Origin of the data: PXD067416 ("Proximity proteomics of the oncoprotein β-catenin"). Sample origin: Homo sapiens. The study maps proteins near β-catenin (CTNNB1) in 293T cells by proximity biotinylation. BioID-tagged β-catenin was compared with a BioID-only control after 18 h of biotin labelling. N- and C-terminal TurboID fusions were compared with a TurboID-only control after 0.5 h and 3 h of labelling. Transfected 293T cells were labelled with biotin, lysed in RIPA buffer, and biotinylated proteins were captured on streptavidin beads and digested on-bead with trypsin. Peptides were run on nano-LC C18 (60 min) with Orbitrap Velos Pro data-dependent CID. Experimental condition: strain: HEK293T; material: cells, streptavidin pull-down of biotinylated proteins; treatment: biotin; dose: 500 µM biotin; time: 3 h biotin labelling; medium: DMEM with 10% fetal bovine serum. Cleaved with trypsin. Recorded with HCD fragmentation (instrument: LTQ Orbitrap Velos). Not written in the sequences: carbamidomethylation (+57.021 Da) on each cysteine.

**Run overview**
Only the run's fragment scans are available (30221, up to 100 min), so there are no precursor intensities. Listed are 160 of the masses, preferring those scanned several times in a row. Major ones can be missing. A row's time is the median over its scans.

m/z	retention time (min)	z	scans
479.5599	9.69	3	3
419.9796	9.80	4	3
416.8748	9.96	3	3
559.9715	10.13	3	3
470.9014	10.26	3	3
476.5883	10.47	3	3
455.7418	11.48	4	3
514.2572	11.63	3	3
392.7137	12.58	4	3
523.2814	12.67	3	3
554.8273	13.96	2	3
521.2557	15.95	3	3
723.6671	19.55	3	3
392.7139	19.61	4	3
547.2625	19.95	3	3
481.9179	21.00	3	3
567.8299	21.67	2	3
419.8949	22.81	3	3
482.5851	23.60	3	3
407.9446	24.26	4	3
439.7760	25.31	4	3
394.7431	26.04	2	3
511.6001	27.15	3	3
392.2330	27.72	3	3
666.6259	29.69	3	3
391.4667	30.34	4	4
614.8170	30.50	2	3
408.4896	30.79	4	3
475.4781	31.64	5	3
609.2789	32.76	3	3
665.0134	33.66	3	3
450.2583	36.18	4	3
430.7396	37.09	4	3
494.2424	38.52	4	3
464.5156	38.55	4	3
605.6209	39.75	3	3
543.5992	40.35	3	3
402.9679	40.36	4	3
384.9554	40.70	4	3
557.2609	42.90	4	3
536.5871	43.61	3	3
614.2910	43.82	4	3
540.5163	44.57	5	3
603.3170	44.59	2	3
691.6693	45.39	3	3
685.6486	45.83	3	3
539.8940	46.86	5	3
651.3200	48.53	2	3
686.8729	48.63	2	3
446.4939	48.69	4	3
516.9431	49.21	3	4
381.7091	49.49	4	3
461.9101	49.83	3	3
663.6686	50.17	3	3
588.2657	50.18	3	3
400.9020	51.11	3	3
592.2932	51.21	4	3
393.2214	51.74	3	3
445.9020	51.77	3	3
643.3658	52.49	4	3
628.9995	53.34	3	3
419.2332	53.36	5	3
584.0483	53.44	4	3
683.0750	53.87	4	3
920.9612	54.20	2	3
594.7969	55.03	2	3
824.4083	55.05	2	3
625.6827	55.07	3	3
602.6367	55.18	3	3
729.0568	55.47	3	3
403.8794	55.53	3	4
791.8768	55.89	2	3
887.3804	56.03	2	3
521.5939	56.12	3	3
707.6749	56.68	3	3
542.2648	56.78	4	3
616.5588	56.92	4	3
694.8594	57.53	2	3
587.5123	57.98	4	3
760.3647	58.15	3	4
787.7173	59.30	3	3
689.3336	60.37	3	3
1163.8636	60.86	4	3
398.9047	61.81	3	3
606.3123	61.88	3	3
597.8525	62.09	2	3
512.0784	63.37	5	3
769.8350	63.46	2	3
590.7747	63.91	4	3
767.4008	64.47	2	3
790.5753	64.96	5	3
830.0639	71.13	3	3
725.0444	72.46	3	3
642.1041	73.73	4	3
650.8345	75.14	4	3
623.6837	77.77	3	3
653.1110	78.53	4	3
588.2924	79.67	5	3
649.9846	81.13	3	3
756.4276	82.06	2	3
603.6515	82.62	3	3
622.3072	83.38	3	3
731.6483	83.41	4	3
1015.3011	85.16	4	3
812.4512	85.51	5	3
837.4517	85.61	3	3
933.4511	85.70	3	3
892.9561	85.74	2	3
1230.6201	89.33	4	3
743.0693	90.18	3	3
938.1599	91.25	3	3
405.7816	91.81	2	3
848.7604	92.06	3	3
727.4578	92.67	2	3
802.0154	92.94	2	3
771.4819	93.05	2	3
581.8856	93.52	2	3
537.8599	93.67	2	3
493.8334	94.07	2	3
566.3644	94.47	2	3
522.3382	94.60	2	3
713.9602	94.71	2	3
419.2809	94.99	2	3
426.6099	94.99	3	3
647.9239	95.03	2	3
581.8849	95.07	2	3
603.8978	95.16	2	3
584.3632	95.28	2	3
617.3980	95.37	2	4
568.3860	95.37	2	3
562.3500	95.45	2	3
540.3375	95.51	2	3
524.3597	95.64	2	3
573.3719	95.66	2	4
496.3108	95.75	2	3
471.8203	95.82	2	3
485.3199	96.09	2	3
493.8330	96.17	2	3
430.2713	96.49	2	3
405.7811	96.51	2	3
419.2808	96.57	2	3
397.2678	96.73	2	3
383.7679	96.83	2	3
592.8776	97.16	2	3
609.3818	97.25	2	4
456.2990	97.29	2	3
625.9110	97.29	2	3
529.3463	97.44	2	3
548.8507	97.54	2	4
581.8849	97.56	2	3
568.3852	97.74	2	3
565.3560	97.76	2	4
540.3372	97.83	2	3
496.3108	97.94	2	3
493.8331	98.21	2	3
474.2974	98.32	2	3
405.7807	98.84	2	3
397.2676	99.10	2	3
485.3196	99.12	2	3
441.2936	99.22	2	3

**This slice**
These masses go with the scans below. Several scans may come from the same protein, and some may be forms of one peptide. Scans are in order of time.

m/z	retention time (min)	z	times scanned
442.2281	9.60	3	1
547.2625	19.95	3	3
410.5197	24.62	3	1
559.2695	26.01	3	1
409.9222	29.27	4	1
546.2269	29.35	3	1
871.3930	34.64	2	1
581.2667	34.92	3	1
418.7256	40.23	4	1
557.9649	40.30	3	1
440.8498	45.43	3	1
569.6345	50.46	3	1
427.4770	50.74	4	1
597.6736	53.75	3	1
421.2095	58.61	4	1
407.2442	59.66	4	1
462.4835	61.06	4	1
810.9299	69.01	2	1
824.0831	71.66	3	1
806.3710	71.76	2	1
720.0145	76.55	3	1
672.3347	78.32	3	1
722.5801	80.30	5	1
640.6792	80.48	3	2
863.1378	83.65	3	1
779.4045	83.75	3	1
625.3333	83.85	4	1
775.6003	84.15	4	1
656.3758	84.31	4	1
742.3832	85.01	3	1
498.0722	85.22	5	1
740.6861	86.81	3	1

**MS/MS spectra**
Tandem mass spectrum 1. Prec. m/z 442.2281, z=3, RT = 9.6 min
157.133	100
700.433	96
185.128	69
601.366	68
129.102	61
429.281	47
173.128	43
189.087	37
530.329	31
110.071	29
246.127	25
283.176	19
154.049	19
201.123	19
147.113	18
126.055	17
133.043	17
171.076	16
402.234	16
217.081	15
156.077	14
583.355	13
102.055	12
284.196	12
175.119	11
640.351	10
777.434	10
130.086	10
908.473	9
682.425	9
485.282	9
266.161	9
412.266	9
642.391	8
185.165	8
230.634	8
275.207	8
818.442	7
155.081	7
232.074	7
Peptide matches:
  SESLMDIHHKK, very high, 99%
Fragment ions: 147.113 (y1 +K); 275.207 (y2 +K); 412.266 (y3 +H); 777.434 (y6 +DIH); 908.473 (y7 +M); 217.081 (b2 +SE); 129.102 (y1-H2O); 130.086 (y1-NH3); 189.087 (a2); 102.055 (Imm-E); 110.071 (Imm-H)
Probable co-eluting peptide: ALVATPGKK (2+, m/z 442.78): 185.128 (b2); 284.196 (b3); 429.281 (y4); 530.329 (y5); 601.366 (y6); 700.433 (y7)

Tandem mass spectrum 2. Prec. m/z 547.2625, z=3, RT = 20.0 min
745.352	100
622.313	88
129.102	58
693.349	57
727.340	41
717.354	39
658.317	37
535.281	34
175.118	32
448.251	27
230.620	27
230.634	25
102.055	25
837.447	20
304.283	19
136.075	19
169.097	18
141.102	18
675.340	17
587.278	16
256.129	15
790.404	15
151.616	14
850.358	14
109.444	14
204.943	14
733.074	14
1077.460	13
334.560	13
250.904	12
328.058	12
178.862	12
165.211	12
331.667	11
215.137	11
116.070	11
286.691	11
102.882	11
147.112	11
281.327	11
Peptide matches: no peptide assigned

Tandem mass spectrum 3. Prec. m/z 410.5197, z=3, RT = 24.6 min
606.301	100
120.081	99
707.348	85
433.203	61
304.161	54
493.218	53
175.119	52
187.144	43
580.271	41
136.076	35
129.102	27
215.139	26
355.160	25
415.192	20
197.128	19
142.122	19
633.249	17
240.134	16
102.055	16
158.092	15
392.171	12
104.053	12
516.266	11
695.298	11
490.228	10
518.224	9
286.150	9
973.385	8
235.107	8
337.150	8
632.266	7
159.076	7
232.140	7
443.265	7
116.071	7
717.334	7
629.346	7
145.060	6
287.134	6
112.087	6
Peptide matches:
  QKDYDFEER, very high, 99%
Fragment ions: 175.119 (y1 +R); 304.161 (y2 +E); 433.203 (y3 +E); 580.271 (y4 +F); 695.298 (y5 +D); 973.385 (y7 +DY); 158.092 (y1-NH3); 286.150 (y2-H2O); 287.134 (y2-NH3); 415.192 (y3-H2O); 240.134 (b2-NH3); 120.081 (b2-H2O++); 355.160 (b3-NH3); 518.224 (b4-NH3); 632.266 (b5-H2O); 633.249 (b5-NH3); 102.055 (Imm-E); 112.087 (Imm-R-NH3); 136.076 (Imm-Y)

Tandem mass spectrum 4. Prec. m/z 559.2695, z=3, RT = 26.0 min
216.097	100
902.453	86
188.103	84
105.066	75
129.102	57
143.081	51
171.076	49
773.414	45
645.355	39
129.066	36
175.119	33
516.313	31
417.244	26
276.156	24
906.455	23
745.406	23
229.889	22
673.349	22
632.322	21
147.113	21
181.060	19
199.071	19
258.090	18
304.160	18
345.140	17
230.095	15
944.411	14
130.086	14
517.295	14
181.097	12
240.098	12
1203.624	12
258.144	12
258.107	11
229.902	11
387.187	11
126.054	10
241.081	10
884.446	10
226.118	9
Peptide matches:
  NTPCSENKLDIQEK, very high, 99%
Fragment ions: 147.113 (y1 +K); 276.156 (y2 +E); 517.295 (y4 +IQ); 632.322 (y5 +D); 745.406 (y6 +L); 1203.624 (y10); 216.097 (b2 +NT); 129.102 (y1-H2O); 130.086 (y1-NH3); 258.144 (y2-H2O); 387.187 (y3-NH3); 199.071 (b2-NH3); 188.103 (a2)
Probable co-eluting peptide: SQEQEVLER (2+, m/z 559.28): 175.119 (y1); 304.160 (y2); 345.140 (b3); 417.244 (y3); 516.313 (y4); 645.355 (y5); 773.414 (y6); 902.453 (y7)

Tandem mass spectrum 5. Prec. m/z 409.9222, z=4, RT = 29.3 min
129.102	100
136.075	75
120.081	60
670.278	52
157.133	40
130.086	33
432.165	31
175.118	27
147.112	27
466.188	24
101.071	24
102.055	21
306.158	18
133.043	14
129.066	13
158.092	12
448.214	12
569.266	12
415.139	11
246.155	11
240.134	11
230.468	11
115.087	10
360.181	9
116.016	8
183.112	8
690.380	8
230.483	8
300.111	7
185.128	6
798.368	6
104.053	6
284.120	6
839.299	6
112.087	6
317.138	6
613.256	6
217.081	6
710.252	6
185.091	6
Peptide matches:
  CRDYDEKGFCMR, very high, 99%
Fragment ions: 175.118 (y1 +R); 306.158 (y2 +M); 466.188 (y3 +C); 613.256 (y4 +F); 670.278 (y5 +G); 798.368 (y6 +K); 317.138 (b2 +CR); 432.165 (b3 +D); 710.252 (b5 +YD); 839.299 (b6 +E); 158.092 (y1-NH3); 300.111 (b2-NH3); 415.139 (b3-NH3); 133.043 (a1); 102.055 (Imm-E); 104.053 (Imm-M); 112.087 (Imm-R-NH3); 120.081 (Imm-F); 136.075 (Imm-Y)

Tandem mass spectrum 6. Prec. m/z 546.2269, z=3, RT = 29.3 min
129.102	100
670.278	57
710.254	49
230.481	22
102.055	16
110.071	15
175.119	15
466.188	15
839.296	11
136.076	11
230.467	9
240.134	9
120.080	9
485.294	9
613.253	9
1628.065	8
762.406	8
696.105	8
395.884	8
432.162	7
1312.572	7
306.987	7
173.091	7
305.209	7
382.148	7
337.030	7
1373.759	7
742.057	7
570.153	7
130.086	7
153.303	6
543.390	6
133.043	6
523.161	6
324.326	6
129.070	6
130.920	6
Same neutral mass as scan 5, at another charge and at about the same time. Shared peaks include that scan's b3, b5, b6, y1, y3, y4 and y5.
Peptide matches:
  CRDYDEKGFCMR, very high, 99%
Fragment ions: 175.119 (y1 +R); 466.188 (y3 +CM); 613.253 (y4 +F); 670.278 (y5 +G); 432.162 (b3 +CRD); 710.254 (b5 +YD); 839.296 (b6 +E); 133.043 (a1); 102.055 (Imm-E); 120.080 (Imm-F); 136.076 (Imm-Y)

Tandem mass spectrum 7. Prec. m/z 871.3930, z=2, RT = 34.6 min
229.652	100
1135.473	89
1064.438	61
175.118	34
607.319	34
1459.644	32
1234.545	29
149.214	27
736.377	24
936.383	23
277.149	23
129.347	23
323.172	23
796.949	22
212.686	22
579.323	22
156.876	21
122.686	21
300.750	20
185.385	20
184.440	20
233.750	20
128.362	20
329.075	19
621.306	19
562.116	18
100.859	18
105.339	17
Peptide matches:
  AGGPPQVAGAQAACSEDR, high, 90%
Fragment ions: 175.118 (y1 +R); 936.383 (y8); 1064.438 (y10 +GA); 1135.473 (y11 +A); 1234.545 (y12 +V); 1459.644 (y14 +PQ); 607.319 (b7); 579.323 (a7); 323.172 (PPQ internal)

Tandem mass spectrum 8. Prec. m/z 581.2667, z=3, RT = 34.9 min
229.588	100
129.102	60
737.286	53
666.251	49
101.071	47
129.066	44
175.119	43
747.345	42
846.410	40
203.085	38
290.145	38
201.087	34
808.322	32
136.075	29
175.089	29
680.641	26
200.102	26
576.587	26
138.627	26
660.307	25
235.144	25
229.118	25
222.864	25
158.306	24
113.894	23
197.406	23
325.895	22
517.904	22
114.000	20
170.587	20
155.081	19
Peptide matches:
  AGGPPQVAGAQAACSEDR, high, 90%
Fragment ions: 175.119 (y1 +R); 290.145 (y2 +D); 666.251 (y5 +CSE); 737.286 (y6 +A); 808.322 (y7 +A); 129.066 (b2 +AG); 101.071 (a2); 200.102 (AGA internal)

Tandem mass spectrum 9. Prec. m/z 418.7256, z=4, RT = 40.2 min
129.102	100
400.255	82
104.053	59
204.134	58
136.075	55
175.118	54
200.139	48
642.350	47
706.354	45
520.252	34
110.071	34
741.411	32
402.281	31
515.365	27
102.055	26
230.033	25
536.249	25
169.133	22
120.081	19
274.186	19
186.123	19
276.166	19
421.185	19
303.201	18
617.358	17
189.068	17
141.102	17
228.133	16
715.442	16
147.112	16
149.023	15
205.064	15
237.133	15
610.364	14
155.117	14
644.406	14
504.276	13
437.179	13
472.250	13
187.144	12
Peptide matches:
  NIVHNYSEAEIKVR, very high, 99%
Fragment ions: 175.118 (y1 +R); 274.186 (y2 +V); 402.281 (y3 +K); 515.365 (y4 +I); 644.406 (y5 +E); 715.442 (y6 +A); 228.133 (b2 +NI); 200.139 (a2); 102.055 (Imm-E); 110.071 (Imm-H); 136.075 (Imm-Y)

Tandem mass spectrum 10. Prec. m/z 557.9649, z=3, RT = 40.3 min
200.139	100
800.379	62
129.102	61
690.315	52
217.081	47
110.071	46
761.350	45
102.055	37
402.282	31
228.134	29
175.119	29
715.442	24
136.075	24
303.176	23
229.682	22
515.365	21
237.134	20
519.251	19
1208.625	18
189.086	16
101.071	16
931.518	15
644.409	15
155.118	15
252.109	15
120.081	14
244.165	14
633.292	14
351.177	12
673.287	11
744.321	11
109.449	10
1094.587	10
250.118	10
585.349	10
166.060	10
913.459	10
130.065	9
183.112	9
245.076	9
Same neutral mass as scan 9, at another charge and at about the same time. Recurring here: that scan's b2, y1, y3, y4, y5 and y6.
Peptide matches:
  NIVHNYSEAEIKVR, very high, 99%
Fragment ions: 175.119 (y1 +R); 402.282 (y3 +KV); 515.365 (y4 +I); 644.409 (y5 +E); 715.442 (y6 +A); 931.518 (y8 +SE); 1094.587 (y9 +Y); 1208.625 (y10 +N); 228.134 (b2 +NI); 200.139 (a2); 351.177 (VHN internal); 102.055 (Imm-E); 110.071 (Imm-H); 136.075 (Imm-Y)
Probable co-eluting peptide: AKDLQDELAGNSEQR (3+, m/z 558.61): 303.176 (y2); 519.251 (y4); 633.292 (y5); 690.315 (y6); 761.350 (y7); 800.379 (b7); 913.459 (b8)

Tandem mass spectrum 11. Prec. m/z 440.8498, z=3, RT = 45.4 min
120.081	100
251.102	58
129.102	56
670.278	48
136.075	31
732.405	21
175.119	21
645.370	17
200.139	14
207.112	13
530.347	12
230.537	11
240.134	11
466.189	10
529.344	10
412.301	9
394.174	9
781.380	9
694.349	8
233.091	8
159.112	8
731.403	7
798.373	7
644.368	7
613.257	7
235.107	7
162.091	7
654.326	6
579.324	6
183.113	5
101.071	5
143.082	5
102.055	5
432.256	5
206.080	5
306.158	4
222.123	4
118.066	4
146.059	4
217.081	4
Relative to scan 6, the neutral mass is about 316.13 Da lighter. Shared peaks include that scan's y1, y3, y4 and y5.
Peptide matches:
  DYDEKGFCMR, very high, 99%
Fragment ions: 175.119 (y1 +R); 306.158 (y2 +M); 466.189 (y3 +C); 613.257 (y4 +F); 670.278 (y5 +G); 798.373 (y6 +K); 251.102 (a2); 102.055 (Imm-E); 120.081 (Imm-F); 136.075 (Imm-Y)

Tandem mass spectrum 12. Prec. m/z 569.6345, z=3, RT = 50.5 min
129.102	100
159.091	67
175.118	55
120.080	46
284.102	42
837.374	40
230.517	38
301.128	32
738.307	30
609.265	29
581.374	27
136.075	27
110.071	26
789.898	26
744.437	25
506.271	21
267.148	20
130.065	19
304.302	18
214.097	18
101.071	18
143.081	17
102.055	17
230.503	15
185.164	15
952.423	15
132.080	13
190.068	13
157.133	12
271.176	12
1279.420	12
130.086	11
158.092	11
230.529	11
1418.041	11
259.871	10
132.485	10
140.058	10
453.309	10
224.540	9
Peptide matches:
  KSEAEFRDYPPVLR, high, 90%
Fragment ions: 175.118 (y1 +R); 581.374 (y5); 744.437 (y6 +Y); 789.898 (y13++); 158.092 (y1-NH3); 271.176 (y2-NH3); 102.055 (Imm-E); 120.080 (Imm-F); 136.075 (Imm-Y)

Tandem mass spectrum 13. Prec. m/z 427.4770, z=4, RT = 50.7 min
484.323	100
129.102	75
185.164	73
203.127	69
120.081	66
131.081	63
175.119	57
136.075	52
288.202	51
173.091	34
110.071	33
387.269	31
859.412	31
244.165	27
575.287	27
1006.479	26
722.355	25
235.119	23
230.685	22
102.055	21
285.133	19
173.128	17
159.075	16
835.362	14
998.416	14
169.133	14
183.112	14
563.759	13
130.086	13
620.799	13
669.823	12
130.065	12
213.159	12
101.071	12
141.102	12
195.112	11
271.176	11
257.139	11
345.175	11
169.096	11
Peptide matches:
  KSEAEFRDYPPVLR, high, 90%
Fragment ions: 175.119 (y1 +R); 288.202 (y2 +L); 387.269 (y3 +V); 484.323 (y4 +P); 345.175 (b3 +KSE); 173.091 (b3++); 563.759 (b9++); 271.176 (y2-NH3); 102.055 (Imm-E); 120.081 (Imm-F); 136.075 (Imm-Y)
Probable co-eluting peptide: VLSAPPHFHFGQTNR (4+, m/z 427.72): 213.159 (b2); 575.287 (y5); 722.355 (y6); 859.412 (y7); 1006.479 (y8)

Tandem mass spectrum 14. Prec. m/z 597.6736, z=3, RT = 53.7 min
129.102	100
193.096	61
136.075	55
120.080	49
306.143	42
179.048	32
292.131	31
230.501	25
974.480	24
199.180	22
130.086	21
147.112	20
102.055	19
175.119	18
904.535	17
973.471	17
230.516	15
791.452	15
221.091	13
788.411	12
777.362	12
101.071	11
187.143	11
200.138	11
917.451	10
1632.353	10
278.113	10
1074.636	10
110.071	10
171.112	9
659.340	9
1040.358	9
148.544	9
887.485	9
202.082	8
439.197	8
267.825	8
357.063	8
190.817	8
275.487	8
Peptide matches:
  KAISSTEAVLNNRFIK, high, 90%
Fragment ions: 147.112 (y1 +K); 791.452 (y6); 904.535 (y7 +L); 1074.636 (y9 +AV); 200.138 (b2 +KA); 788.411 (b8); 887.485 (b9 +V); 129.102 (y1-H2O); 130.086 (y1-NH3); 102.055 (Imm-E); 120.080 (Imm-F)

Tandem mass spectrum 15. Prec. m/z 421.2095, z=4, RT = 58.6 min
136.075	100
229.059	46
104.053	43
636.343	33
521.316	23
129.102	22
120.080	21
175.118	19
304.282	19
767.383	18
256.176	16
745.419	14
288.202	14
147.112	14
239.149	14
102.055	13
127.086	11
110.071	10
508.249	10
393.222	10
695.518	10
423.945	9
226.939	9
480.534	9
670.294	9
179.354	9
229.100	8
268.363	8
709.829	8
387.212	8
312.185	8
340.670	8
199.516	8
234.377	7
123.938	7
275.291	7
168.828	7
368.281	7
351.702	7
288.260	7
Peptide matches:
  VRMADNEVMDAFRK, high, 90%
Fragment ions: 147.112 (y1 +K); 521.316 (y4 +AFR); 636.343 (y5 +D); 767.383 (y6 +M); 256.176 (b2 +VR); 387.212 (b3 +M); 129.102 (y1-H2O); 239.149 (b2-NH3); 120.080 (b2-NH3++); 670.294 (b6-NH3); 102.055 (Imm-E); 104.053 (Imm-M)

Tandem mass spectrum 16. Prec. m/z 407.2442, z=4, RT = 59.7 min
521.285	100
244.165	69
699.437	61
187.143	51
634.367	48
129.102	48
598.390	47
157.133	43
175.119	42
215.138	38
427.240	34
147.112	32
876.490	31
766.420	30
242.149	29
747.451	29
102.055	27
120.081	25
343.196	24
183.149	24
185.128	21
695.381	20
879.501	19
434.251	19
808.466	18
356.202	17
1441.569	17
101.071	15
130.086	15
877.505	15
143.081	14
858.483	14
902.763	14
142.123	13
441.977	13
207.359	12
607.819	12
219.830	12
Peptide matches:
  LAARQPIELLSMKR, very high, 99%
Fragment ions: 175.119 (y1 +R); 434.251 (y3 +MK); 521.285 (y4 +S); 634.367 (y5 +L); 747.451 (y6 +L); 876.490 (y7 +E); 185.128 (b2 +LA); 879.501 (b8); 858.483 (y7-H2O); 157.133 (a2); 356.202 (ARQ internal); 427.240 (AARQ internal); 101.071 (Imm-Q); 102.055 (Imm-E)

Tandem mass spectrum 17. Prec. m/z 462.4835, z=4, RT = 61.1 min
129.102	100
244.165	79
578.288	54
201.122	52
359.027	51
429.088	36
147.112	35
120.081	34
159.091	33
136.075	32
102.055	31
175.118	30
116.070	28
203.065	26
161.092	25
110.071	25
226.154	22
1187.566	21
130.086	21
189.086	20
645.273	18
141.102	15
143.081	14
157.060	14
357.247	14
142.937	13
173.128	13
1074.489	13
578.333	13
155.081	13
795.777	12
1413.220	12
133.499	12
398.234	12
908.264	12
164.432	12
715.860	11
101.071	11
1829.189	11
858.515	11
Peptide matches:
  TSDLMDRNNEWKLPK, high, 90%
Fragment ions: 147.112 (y1 +K); 244.165 (y2 +P); 357.247 (y3 +L); 715.860 (y11++); 189.086 (b2 +TS); 129.102 (y1-H2O); 130.086 (y1-NH3); 226.154 (y2-H2O); 161.092 (a2); 102.055 (Imm-E); 159.091 (Imm-W)

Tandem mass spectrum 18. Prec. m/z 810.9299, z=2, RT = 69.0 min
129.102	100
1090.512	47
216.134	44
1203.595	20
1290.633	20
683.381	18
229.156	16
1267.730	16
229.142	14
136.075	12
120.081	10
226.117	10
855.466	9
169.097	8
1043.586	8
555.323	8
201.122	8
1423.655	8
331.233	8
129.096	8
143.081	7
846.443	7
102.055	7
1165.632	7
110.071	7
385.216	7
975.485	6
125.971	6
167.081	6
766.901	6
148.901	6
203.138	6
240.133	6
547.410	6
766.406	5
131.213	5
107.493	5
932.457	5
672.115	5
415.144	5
Peptide matches:
  RVEGIQYEDISKLA, very high, 99%
Fragment ions: 203.138 (y2 +LA); 331.233 (y3 +K); 385.216 (b3 +RVE); 555.323 (b5 +GI); 683.381 (b6 +Q); 846.443 (b7 +Y); 975.485 (b8 +E); 1090.512 (b9 +D); 1203.595 (b10 +I); 1290.633 (b11 +S); 766.406 (b13++ +KL); 102.055 (Imm-E); 136.075 (Imm-Y); 766.901 (b13++ isotope)

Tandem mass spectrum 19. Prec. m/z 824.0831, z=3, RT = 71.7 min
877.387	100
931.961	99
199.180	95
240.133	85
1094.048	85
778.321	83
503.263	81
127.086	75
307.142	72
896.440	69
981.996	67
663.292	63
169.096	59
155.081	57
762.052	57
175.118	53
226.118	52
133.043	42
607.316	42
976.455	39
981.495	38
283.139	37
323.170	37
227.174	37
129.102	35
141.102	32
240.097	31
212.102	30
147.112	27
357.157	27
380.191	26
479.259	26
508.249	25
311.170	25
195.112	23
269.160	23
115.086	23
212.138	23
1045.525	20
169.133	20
Peptide matches:
  AGGPPQVAGAQAACSEDRMTLLLR as its M+1 isotope, high, 90%
Fragment ions: 175.118 (y1 +R); 896.440 (y16++); 931.961 (y17++ +A); 981.495 (y18++ +V); 1045.525 (y19++ +Q); 1094.048 (y20++ +P); 762.052 (y21+++ +P); 283.139 (b4); 380.191 (b5 +P); 508.249 (b6 +Q); 607.316 (b7 +V); 212.102 (GGP internal); 323.170 (PPQ internal); 133.043 (Imm-C(cam)); 981.996 (y18++ isotope)

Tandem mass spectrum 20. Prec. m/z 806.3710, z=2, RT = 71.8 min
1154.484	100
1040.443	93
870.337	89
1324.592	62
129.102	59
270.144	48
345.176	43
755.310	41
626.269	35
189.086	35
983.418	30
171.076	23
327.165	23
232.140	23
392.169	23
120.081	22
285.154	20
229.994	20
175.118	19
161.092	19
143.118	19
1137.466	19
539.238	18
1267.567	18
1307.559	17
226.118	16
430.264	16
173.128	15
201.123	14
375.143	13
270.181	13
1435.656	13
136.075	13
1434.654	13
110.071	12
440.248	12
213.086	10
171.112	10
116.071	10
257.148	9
Peptide matches:
  STVGLNGLDESFCGR, very high, 99%
Fragment ions: 175.118 (y1 +R); 232.140 (y2 +G); 392.169 (y3 +C); 539.238 (y4 +F); 626.269 (y5 +S); 755.310 (y6 +E); 870.337 (y7 +D); 983.418 (y8 +L); 1040.443 (y9 +G); 1154.484 (y10 +N); 1267.567 (y11 +L); 1324.592 (y12 +G); 189.086 (b2 +ST); 345.176 (b4 +VG); 375.143 (y3-NH3); 1137.466 (y10-NH3); 1307.559 (y12-NH3); 171.076 (b2-H2O); 270.144 (b3-H2O); 327.165 (b4-H2O); 440.248 (b5-H2O); 161.092 (a2); 143.118 (GL-CO internal); 171.112 (GL internal); 173.128 (TV-CO internal); 201.123 (TV internal); 270.181 (VGL internal); 285.154 (GLN internal); 120.081 (Imm-F)

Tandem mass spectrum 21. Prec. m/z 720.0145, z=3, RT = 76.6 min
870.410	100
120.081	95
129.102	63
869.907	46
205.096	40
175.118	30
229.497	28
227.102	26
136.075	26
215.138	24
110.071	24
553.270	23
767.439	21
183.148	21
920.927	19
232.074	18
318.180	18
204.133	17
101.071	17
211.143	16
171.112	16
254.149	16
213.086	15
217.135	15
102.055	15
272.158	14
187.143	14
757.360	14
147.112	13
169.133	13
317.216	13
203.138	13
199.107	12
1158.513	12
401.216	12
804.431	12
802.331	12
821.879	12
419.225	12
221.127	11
Peptide matches:
  FGLTPEQ(+0.98)FGENLRDSYQR, low, 40%
  FGLTPEQFGEN(+0.98)LRDSYQR, very low, 30%
  FGLTPEQFGENLRDSYQ(+0.98)R, very low, 5%
These differ only in where the modification sits.
Fragment ions for the leading candidate: 175.118 (y1 +R); 553.270 (y4 +SYQ); 757.360 (y12++); 821.879 (y13++ +E); 870.410 (y14++ +P); 920.927 (y15++ +T); 205.096 (b2 +FG); 318.180 (b3 +L); 419.225 (b4 +T); 401.216 (b4-H2O); 171.112 (GL internal); 187.143 (LT-CO internal); 199.107 (TP internal); 215.138 (LT internal); 227.102 (PE internal); 254.149 (GLT-H2O internal); 272.158 (GLT internal); 101.071 (Imm-Q); 102.055 (Imm-E); 120.081 (Imm-F); 136.075 (Imm-Y)

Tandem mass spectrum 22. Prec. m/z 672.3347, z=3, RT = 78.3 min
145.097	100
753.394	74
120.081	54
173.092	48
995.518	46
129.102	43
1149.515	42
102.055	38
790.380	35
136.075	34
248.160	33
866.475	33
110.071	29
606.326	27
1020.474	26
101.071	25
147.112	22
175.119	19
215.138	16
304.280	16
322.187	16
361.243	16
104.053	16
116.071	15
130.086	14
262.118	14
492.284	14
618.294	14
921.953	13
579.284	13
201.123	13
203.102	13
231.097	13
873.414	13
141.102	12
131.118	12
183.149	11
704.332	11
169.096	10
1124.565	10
Peptide matches:
  TAYRSPNTEEIFNMLTK, very high, 99%
Fragment ions: 147.112 (y1 +K); 248.160 (y2 +T); 361.243 (y3 +L); 492.284 (y4 +M); 606.326 (y5 +N); 753.394 (y6 +F); 866.475 (y7 +I); 995.518 (y8 +E); 1124.565 (y9 +E); 921.953 (y15++); 173.092 (b2 +TA); 579.284 (b5 +YRS); 790.380 (b7 +PN); 1020.474 (b9 +TE); 1149.515 (b10 +E); 129.102 (y1-H2O); 130.086 (y1-NH3); 116.071 (y2-NH3++); 873.414 (b8-H2O); 145.097 (a2); 203.102 (TE-CO internal); 215.138 (LT internal); 231.097 (TE internal); 262.118 (FN internal); 102.055 (Imm-E); 104.053 (Imm-M); 120.081 (Imm-F); 136.075 (Imm-Y)

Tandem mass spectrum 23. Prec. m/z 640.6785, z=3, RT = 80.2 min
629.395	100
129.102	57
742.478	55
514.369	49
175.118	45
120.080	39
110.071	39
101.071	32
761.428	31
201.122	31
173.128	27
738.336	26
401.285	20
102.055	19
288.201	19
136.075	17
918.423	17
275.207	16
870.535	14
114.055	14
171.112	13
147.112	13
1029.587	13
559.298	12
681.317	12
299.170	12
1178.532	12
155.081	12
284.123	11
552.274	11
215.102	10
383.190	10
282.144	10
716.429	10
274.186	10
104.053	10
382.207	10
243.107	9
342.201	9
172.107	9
Peptide matches:
  (+42.01)-ATSLHEGPTNQLDLLIR, very high, 99%
Fragment ions: 175.118 (y1 +R); 288.201 (y2 +I); 401.285 (y3 +L); 514.369 (y4 +L); 629.395 (y5 +D); 742.478 (y6 +L); 870.535 (y7 +Q); 114.055 (b1 +(+42.01)-A); 215.102 (b2 +T); 552.274 (b5 +SLH); 681.317 (b6 +E); 738.336 (b7 +G); 1178.532 (b11); 284.123 (b3-H2O); 918.423 (b9-H2O); 155.081 (GP internal); 173.128 (SL-CO internal); 201.122 (SL internal); 243.107 (NQ internal); 342.201 (LDL internal); 101.071 (Imm-Q); 102.055 (Imm-E); 110.071 (Imm-H)

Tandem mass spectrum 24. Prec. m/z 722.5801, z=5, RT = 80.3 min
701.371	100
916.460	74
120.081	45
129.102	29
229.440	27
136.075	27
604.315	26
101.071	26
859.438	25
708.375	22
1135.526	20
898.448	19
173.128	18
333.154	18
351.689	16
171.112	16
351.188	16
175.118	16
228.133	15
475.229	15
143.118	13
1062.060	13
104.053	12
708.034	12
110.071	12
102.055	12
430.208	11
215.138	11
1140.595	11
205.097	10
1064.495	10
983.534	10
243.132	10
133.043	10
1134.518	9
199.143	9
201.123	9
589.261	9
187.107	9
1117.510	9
Peptide matches: none found

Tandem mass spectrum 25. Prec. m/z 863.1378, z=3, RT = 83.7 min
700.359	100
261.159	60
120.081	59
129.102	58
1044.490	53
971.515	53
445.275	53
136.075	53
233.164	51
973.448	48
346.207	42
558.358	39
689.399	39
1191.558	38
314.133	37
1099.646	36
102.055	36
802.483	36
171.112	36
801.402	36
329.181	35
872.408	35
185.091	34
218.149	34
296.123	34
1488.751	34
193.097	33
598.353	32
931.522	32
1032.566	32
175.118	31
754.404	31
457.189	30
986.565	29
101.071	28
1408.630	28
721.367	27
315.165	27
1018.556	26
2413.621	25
Peptide matches:
  LFLQKINELPTEETEIMIVQAK, very high, 99%
Fragment ions: 218.149 (y2 +AK); 346.207 (y3 +Q); 445.275 (y4 +V); 558.358 (y5 +I); 689.399 (y6 +M); 802.483 (y7 +I); 931.522 (y8 +E); 1032.566 (y9 +T); 1488.751 (y13); 261.159 (b2 +LF); 986.565 (b8); 1099.646 (b9 +L); 129.102 (y1-H2O); 329.181 (y3-NH3); 233.164 (a2); 457.189 (PTEE internal); 101.071 (Imm-Q); 102.055 (Imm-E); 120.081 (Imm-F)
Probable co-eluting peptide: GAMPPAPVPAGTPAPPGPATMMPDGTLGLTPPTTER (4+, m/z 863.68): 175.118 (y1); 700.359 (y6); 721.367 (b8); 801.402 (y7); 971.515 (y9)

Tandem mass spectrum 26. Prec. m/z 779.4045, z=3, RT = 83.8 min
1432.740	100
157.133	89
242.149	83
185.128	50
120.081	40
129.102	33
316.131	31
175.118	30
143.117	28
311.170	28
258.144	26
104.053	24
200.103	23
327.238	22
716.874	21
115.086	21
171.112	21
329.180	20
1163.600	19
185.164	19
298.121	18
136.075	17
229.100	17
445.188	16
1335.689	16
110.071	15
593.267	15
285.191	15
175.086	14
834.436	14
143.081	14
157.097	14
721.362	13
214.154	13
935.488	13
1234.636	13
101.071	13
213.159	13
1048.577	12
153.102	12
Peptide matches:
  AIGLSPMSFPTADLTLKMESAR, very high, 98%
Fragment ions: 175.118 (y1 +R); 593.267 (y5); 721.362 (y6 +K); 935.488 (y8 +TL); 1048.577 (y9 +L); 1163.600 (y10 +D); 1234.636 (y11 +A); 1335.689 (y12 +T); 1432.740 (y13 +P); 716.874 (y13++); 185.128 (b2 +AI); 242.149 (b3 +G); 157.133 (a2); 214.154 (a3); 143.117 (IG-CO internal); 171.112 (IG internal); 229.100 (PM internal); 258.144 (GLS internal); 298.121 (SPM-H2O internal); 316.131 (SPM internal); 104.053 (Imm-M); 120.081 (Imm-F)

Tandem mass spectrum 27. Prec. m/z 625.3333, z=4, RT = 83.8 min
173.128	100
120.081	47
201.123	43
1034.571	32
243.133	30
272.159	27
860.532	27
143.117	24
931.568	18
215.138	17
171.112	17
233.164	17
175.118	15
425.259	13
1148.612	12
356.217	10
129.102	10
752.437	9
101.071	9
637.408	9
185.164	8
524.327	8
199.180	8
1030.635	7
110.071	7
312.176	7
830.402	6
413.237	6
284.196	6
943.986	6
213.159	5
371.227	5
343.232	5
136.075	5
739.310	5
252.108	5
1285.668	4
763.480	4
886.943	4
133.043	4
Peptide matches:
  SIAVLELICDVHNPGQDLVIHR, very high, 99%
Fragment ions: 175.118 (y1 +R); 312.176 (y2 +H); 425.259 (y3 +I); 524.327 (y4 +V); 637.408 (y5 +L); 752.437 (y6 +D); 1034.571 (y9 +PGQ); 1148.612 (y10 +N); 1285.668 (y11 +H); 830.402 (y14++ +CDV); 886.943 (y15++ +I); 201.123 (b2 +SI); 272.159 (b3 +A); 371.227 (b4 +V); 173.128 (a2); 343.232 (a4); 143.117 (AV-CO internal); 171.112 (AV internal); 185.164 (VL-CO internal); 213.159 (VL internal); 215.138 (LE-CO internal); 243.133 (LE internal); 252.108 (HN internal); 284.196 (IAV internal); 356.217 (LEL internal); 413.237 (AVLE internal); 101.071 (Imm-Q); 110.071 (Imm-H); 133.043 (Imm-C(cam))

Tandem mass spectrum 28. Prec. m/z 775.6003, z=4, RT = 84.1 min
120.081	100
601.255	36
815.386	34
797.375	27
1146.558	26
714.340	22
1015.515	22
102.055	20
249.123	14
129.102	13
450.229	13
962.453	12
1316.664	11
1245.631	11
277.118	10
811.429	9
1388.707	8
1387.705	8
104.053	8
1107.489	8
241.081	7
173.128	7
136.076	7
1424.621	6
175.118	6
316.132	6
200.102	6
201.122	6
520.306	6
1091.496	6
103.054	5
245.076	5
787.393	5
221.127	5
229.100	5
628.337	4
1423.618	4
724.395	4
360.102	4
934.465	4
Peptide matches:
  RAEEDLTFEEDDEMAAVMGFSGFGSTKK as its M+2 isotope, high, 90%
Fragment ions: 520.306 (y5); 724.395 (y7 +GF); 811.429 (y8 +S); 1015.515 (y10 +GF); 1146.558 (y11 +M); 1245.631 (y12 +V); 1316.664 (y13 +A); 1387.705 (y14 +A); 601.255 (b5); 714.340 (b6 +L); 815.386 (b7 +T); 962.453 (b8 +F); 1091.496 (b9 +E); 129.102 (y1-H2O); 797.375 (b7-H2O); 787.393 (a7); 934.465 (a8); 221.127 (TF-CO internal); 245.076 (ED internal); 249.123 (TF internal); 277.118 (FE internal); 360.102 (EDD internal); 102.055 (Imm-E); 104.053 (Imm-M); 120.081 (Imm-F); 1388.707 (y14 isotope)

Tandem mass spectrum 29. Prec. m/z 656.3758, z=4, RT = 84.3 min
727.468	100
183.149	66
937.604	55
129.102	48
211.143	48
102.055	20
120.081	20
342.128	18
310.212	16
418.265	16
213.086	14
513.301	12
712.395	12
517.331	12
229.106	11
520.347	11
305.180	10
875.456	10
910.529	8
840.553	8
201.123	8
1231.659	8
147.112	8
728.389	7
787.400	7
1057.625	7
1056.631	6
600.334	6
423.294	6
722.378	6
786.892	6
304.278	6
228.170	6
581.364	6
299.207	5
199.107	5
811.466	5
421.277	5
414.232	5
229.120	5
Peptide matches:
  KVADVSQFKDLPDEIPLPLVIGTK, very high, 99%
Fragment ions: 147.112 (y1 +K); 305.180 (y3 +GT); 418.265 (y4 +I); 517.331 (y5 +V); 727.468 (y7 +PL); 840.553 (y8 +L); 937.604 (y9 +P); 228.170 (b2 +KV); 299.207 (b3 +A); 414.232 (b4 +D); 513.301 (b5 +V); 600.334 (b6 +S); 728.389 (b7 +Q); 875.456 (b8 +F); 1231.659 (b11 +KDL); 722.378 (b13++ +PD); 786.892 (b14++ +E); 129.102 (y1-H2O); 201.123 (y4-NH3++); 581.364 (y11-H2O++); 211.143 (b2-NH3); 199.107 (b4-NH3++); 213.086 (PD internal); 310.212 (PLV internal); 342.128 (PDE internal); 421.277 (IPLP internal); 423.294 (LPLV internal); 520.347 (PLPLV internal); 102.055 (Imm-E); 120.081 (Imm-F); 787.400 (b14++ isotope)

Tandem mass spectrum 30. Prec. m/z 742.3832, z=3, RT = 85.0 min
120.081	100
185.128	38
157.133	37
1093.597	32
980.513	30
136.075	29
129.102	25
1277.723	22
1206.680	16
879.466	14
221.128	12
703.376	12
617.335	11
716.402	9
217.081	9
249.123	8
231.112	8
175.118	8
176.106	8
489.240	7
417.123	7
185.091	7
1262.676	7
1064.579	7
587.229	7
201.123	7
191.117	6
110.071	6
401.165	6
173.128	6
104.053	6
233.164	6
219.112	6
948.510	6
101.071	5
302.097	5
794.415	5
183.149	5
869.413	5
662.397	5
Peptide matches:
  IAFTDADDVAILTYVKENAR, very high, 99%
Fragment ions: 175.118 (y1 +R); 489.240 (y4 +ENA); 617.335 (y5 +K); 716.402 (y6 +V); 879.466 (y7 +Y); 980.513 (y8 +T); 1093.597 (y9 +L); 1206.680 (y10 +I); 1277.723 (y11 +A); 185.128 (b2 +IA); 157.133 (a2); 191.117 (AF-CO internal); 217.081 (TD internal); 219.112 (AF internal); 221.128 (FT-CO internal); 231.112 (FT-H2O internal); 249.123 (FT internal); 302.097 (DAD internal); 401.165 (ADDV internal); 417.123 (DADD internal); 120.081 (Imm-F); 136.075 (Imm-Y)

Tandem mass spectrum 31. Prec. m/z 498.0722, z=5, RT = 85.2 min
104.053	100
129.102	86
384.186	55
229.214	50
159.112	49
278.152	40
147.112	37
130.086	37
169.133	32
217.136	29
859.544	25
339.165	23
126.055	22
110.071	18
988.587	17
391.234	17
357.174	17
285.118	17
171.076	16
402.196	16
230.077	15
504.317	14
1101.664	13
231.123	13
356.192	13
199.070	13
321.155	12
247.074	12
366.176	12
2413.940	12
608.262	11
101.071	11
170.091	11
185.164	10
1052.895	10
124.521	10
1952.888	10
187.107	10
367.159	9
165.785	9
Peptide matches:
  QSSVLMDNMKHLLELNKLIMK as its M+1 isotope, moderate, 80%
  QSSVLMDN(+0.98)MKHLLELNKLIMK, very low, 5%
The 1 Da shift has two readings: isotope or deamidation.
Fragment ions for the leading candidate: 147.112 (y1 +K); 278.152 (y2 +M); 391.234 (y3 +I); 504.317 (y4 +L); 859.544 (y7 +LNK); 988.587 (y8 +E); 1101.664 (y9 +L); 402.196 (b4); 129.102 (y1-H2O); 130.086 (y1-NH3); 199.070 (b2-NH3); 285.118 (b3-H2O); 384.186 (b4-H2O); 101.071 (a1); 159.112 (SV-CO internal); 187.107 (SV internal); 230.077 (DN internal); 247.074 (MD internal); 339.165 (ELN-H2O internal); 357.174 (ELN internal); 104.053 (Imm-M); 110.071 (Imm-H)

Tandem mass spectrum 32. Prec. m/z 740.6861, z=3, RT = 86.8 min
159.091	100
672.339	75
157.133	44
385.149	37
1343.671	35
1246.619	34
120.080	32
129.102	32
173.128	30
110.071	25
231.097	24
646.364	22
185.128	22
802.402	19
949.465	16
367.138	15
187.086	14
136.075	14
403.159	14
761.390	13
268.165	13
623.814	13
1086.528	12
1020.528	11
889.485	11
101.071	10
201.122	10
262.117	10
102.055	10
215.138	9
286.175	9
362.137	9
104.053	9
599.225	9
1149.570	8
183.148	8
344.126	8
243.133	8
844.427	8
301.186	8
Peptide matches:
  ESWMTELPPEMKDFGLGPR, high, 90%
Fragment ions: 646.364 (y6); 761.390 (y7 +D); 889.485 (y8 +K); 1020.528 (y9 +M); 1149.570 (y10 +E); 1246.619 (y11 +P); 623.814 (y11++); 1343.671 (y12 +P); 672.339 (y12++); 403.159 (b3 +ESW); 385.149 (b3-H2O); 102.055 (a1); 215.138 (EL-CO internal); 231.097 (TE internal); 243.133 (EL internal); 268.165 (LGP internal); 344.126 (MTE-H2O internal); 362.137 (MTE internal); 104.053 (Imm-M); 120.080 (Imm-F); 159.091 (Imm-W)

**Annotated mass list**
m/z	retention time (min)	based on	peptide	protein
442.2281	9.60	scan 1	SESLMDIHHKK	GPALPP1
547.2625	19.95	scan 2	no label	-
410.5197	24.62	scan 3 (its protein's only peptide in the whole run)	QKDYDFEER	ZMAT2 (rests on one peptide)
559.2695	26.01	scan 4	NTPCSENKLDIQEK	DHX36
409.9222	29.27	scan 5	CRDYDEKGFCMR	RBM26
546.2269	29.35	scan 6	CRDYDEKGFCMR	RBM26
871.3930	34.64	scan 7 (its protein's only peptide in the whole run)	AGGPPQVAGAQAACSEDR	CENPH (rests on one peptide)
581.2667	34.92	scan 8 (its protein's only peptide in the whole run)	AGGPPQVAGAQAACSEDR	CENPH (rests on one peptide)
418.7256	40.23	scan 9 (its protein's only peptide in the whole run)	NIVHNYSEAEIKVR	EPN1 (or a close relative) (rests on one peptide)
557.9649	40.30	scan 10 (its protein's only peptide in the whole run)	NIVHNYSEAEIKVR	EPN1 (or a close relative) (rests on one peptide)
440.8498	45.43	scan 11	DYDEKGFCMR	RBM26
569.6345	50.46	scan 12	KSEAEFRDYPPVLR	SUPT6H
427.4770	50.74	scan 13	KSEAEFRDYPPVLR	SUPT6H
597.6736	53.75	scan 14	KAISSTEAVLNNRFIK	RBM26
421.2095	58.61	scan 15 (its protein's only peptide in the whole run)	VRMADNEVMDAFRK	TADA3 (rests on one peptide)
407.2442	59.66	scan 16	LAARQPIELLSMKR	BCAS2
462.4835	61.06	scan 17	TSDLMDRNNEWKLPK	SUPT6H
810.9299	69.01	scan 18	RVEGIQYEDISKLA	KIN
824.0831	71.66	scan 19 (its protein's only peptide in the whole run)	AGGPPQVAGAQAACSEDRMTLLLR as its M+1 isotope	CENPH (rests on one peptide)
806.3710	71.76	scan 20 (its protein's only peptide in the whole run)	STVGLNGLDESFCGR	ZZZ3 (rests on one peptide)
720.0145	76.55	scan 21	FGLTPEQ(+0.98)FGENLRDSYQR (site uncertain)	SUPT6H
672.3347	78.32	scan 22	TAYRSPNTEEIFNMLTK	SUPT6H
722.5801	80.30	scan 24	no label	-
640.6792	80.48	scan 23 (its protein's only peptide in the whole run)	(+42.01)-ATSLHEGPTNQLDLLIR	ELF2 (rests on one peptide)
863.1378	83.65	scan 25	LFLQKINELPTEETEIMIVQAK	BRD4
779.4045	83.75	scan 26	AIGLSPMSFPTADLTLKMESAR	PRRC2B
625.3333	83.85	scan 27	SIAVLELICDVHNPGQDLVIHR	GTF3C4
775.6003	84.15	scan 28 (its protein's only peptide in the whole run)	RAEEDLTFEEDDEMAAVMGFSGFGSTKK as its M+2 isotope	ZMAT2 (rests on one peptide)
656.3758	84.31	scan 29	KVADVSQFKDLPDEIPLPLVIGTK	LIN9
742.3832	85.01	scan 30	IAFTDADDVAILTYVKENAR	TERF2IP
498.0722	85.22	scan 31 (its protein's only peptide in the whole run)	QSSVLMDNMKHLLELNKLIMK as its M+1 isotope (uncertain)	CENPH (rests on one peptide)
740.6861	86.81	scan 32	ESWMTELPPEMKDFGLGPR	GPALPP1

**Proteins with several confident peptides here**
- Scans 1 and 32: 2 peptides of GPALPP motifs-containing protein 1 (GPALPP1, Q8IXQ4). These scans cover residues 189-207 and 273-283 of its 340 residues.
- Scans 3 and 28: 2 peptides of Zinc finger matrin-type protein 2 (ZMAT2, Q96NC0). These scans cover residues 137-145 and 170-197 of its 199 residues.
- Scans 5, 6, 11 and 14: 3 peptides of RNA-binding protein 26 (RBM26, Q5T8P6). These scans cover residues 294-305 and 585-600 of its 1007 residues.
- Scans 7, 8, 19 and 31: 3 peptides of Centromere protein H (CENPH, Q9H3R5). These scans cover residues 22-45 and 122-142 of its 247 residues.
- Scans 12, 13, 17, 21 and 22: 4 peptides of Transcription elongation factor SPT6 (SUPT6H, Q7KZ85). These scans cover residues 539-556, 898-911, 1139-1155 and 1283-1297 of its 1726 residues.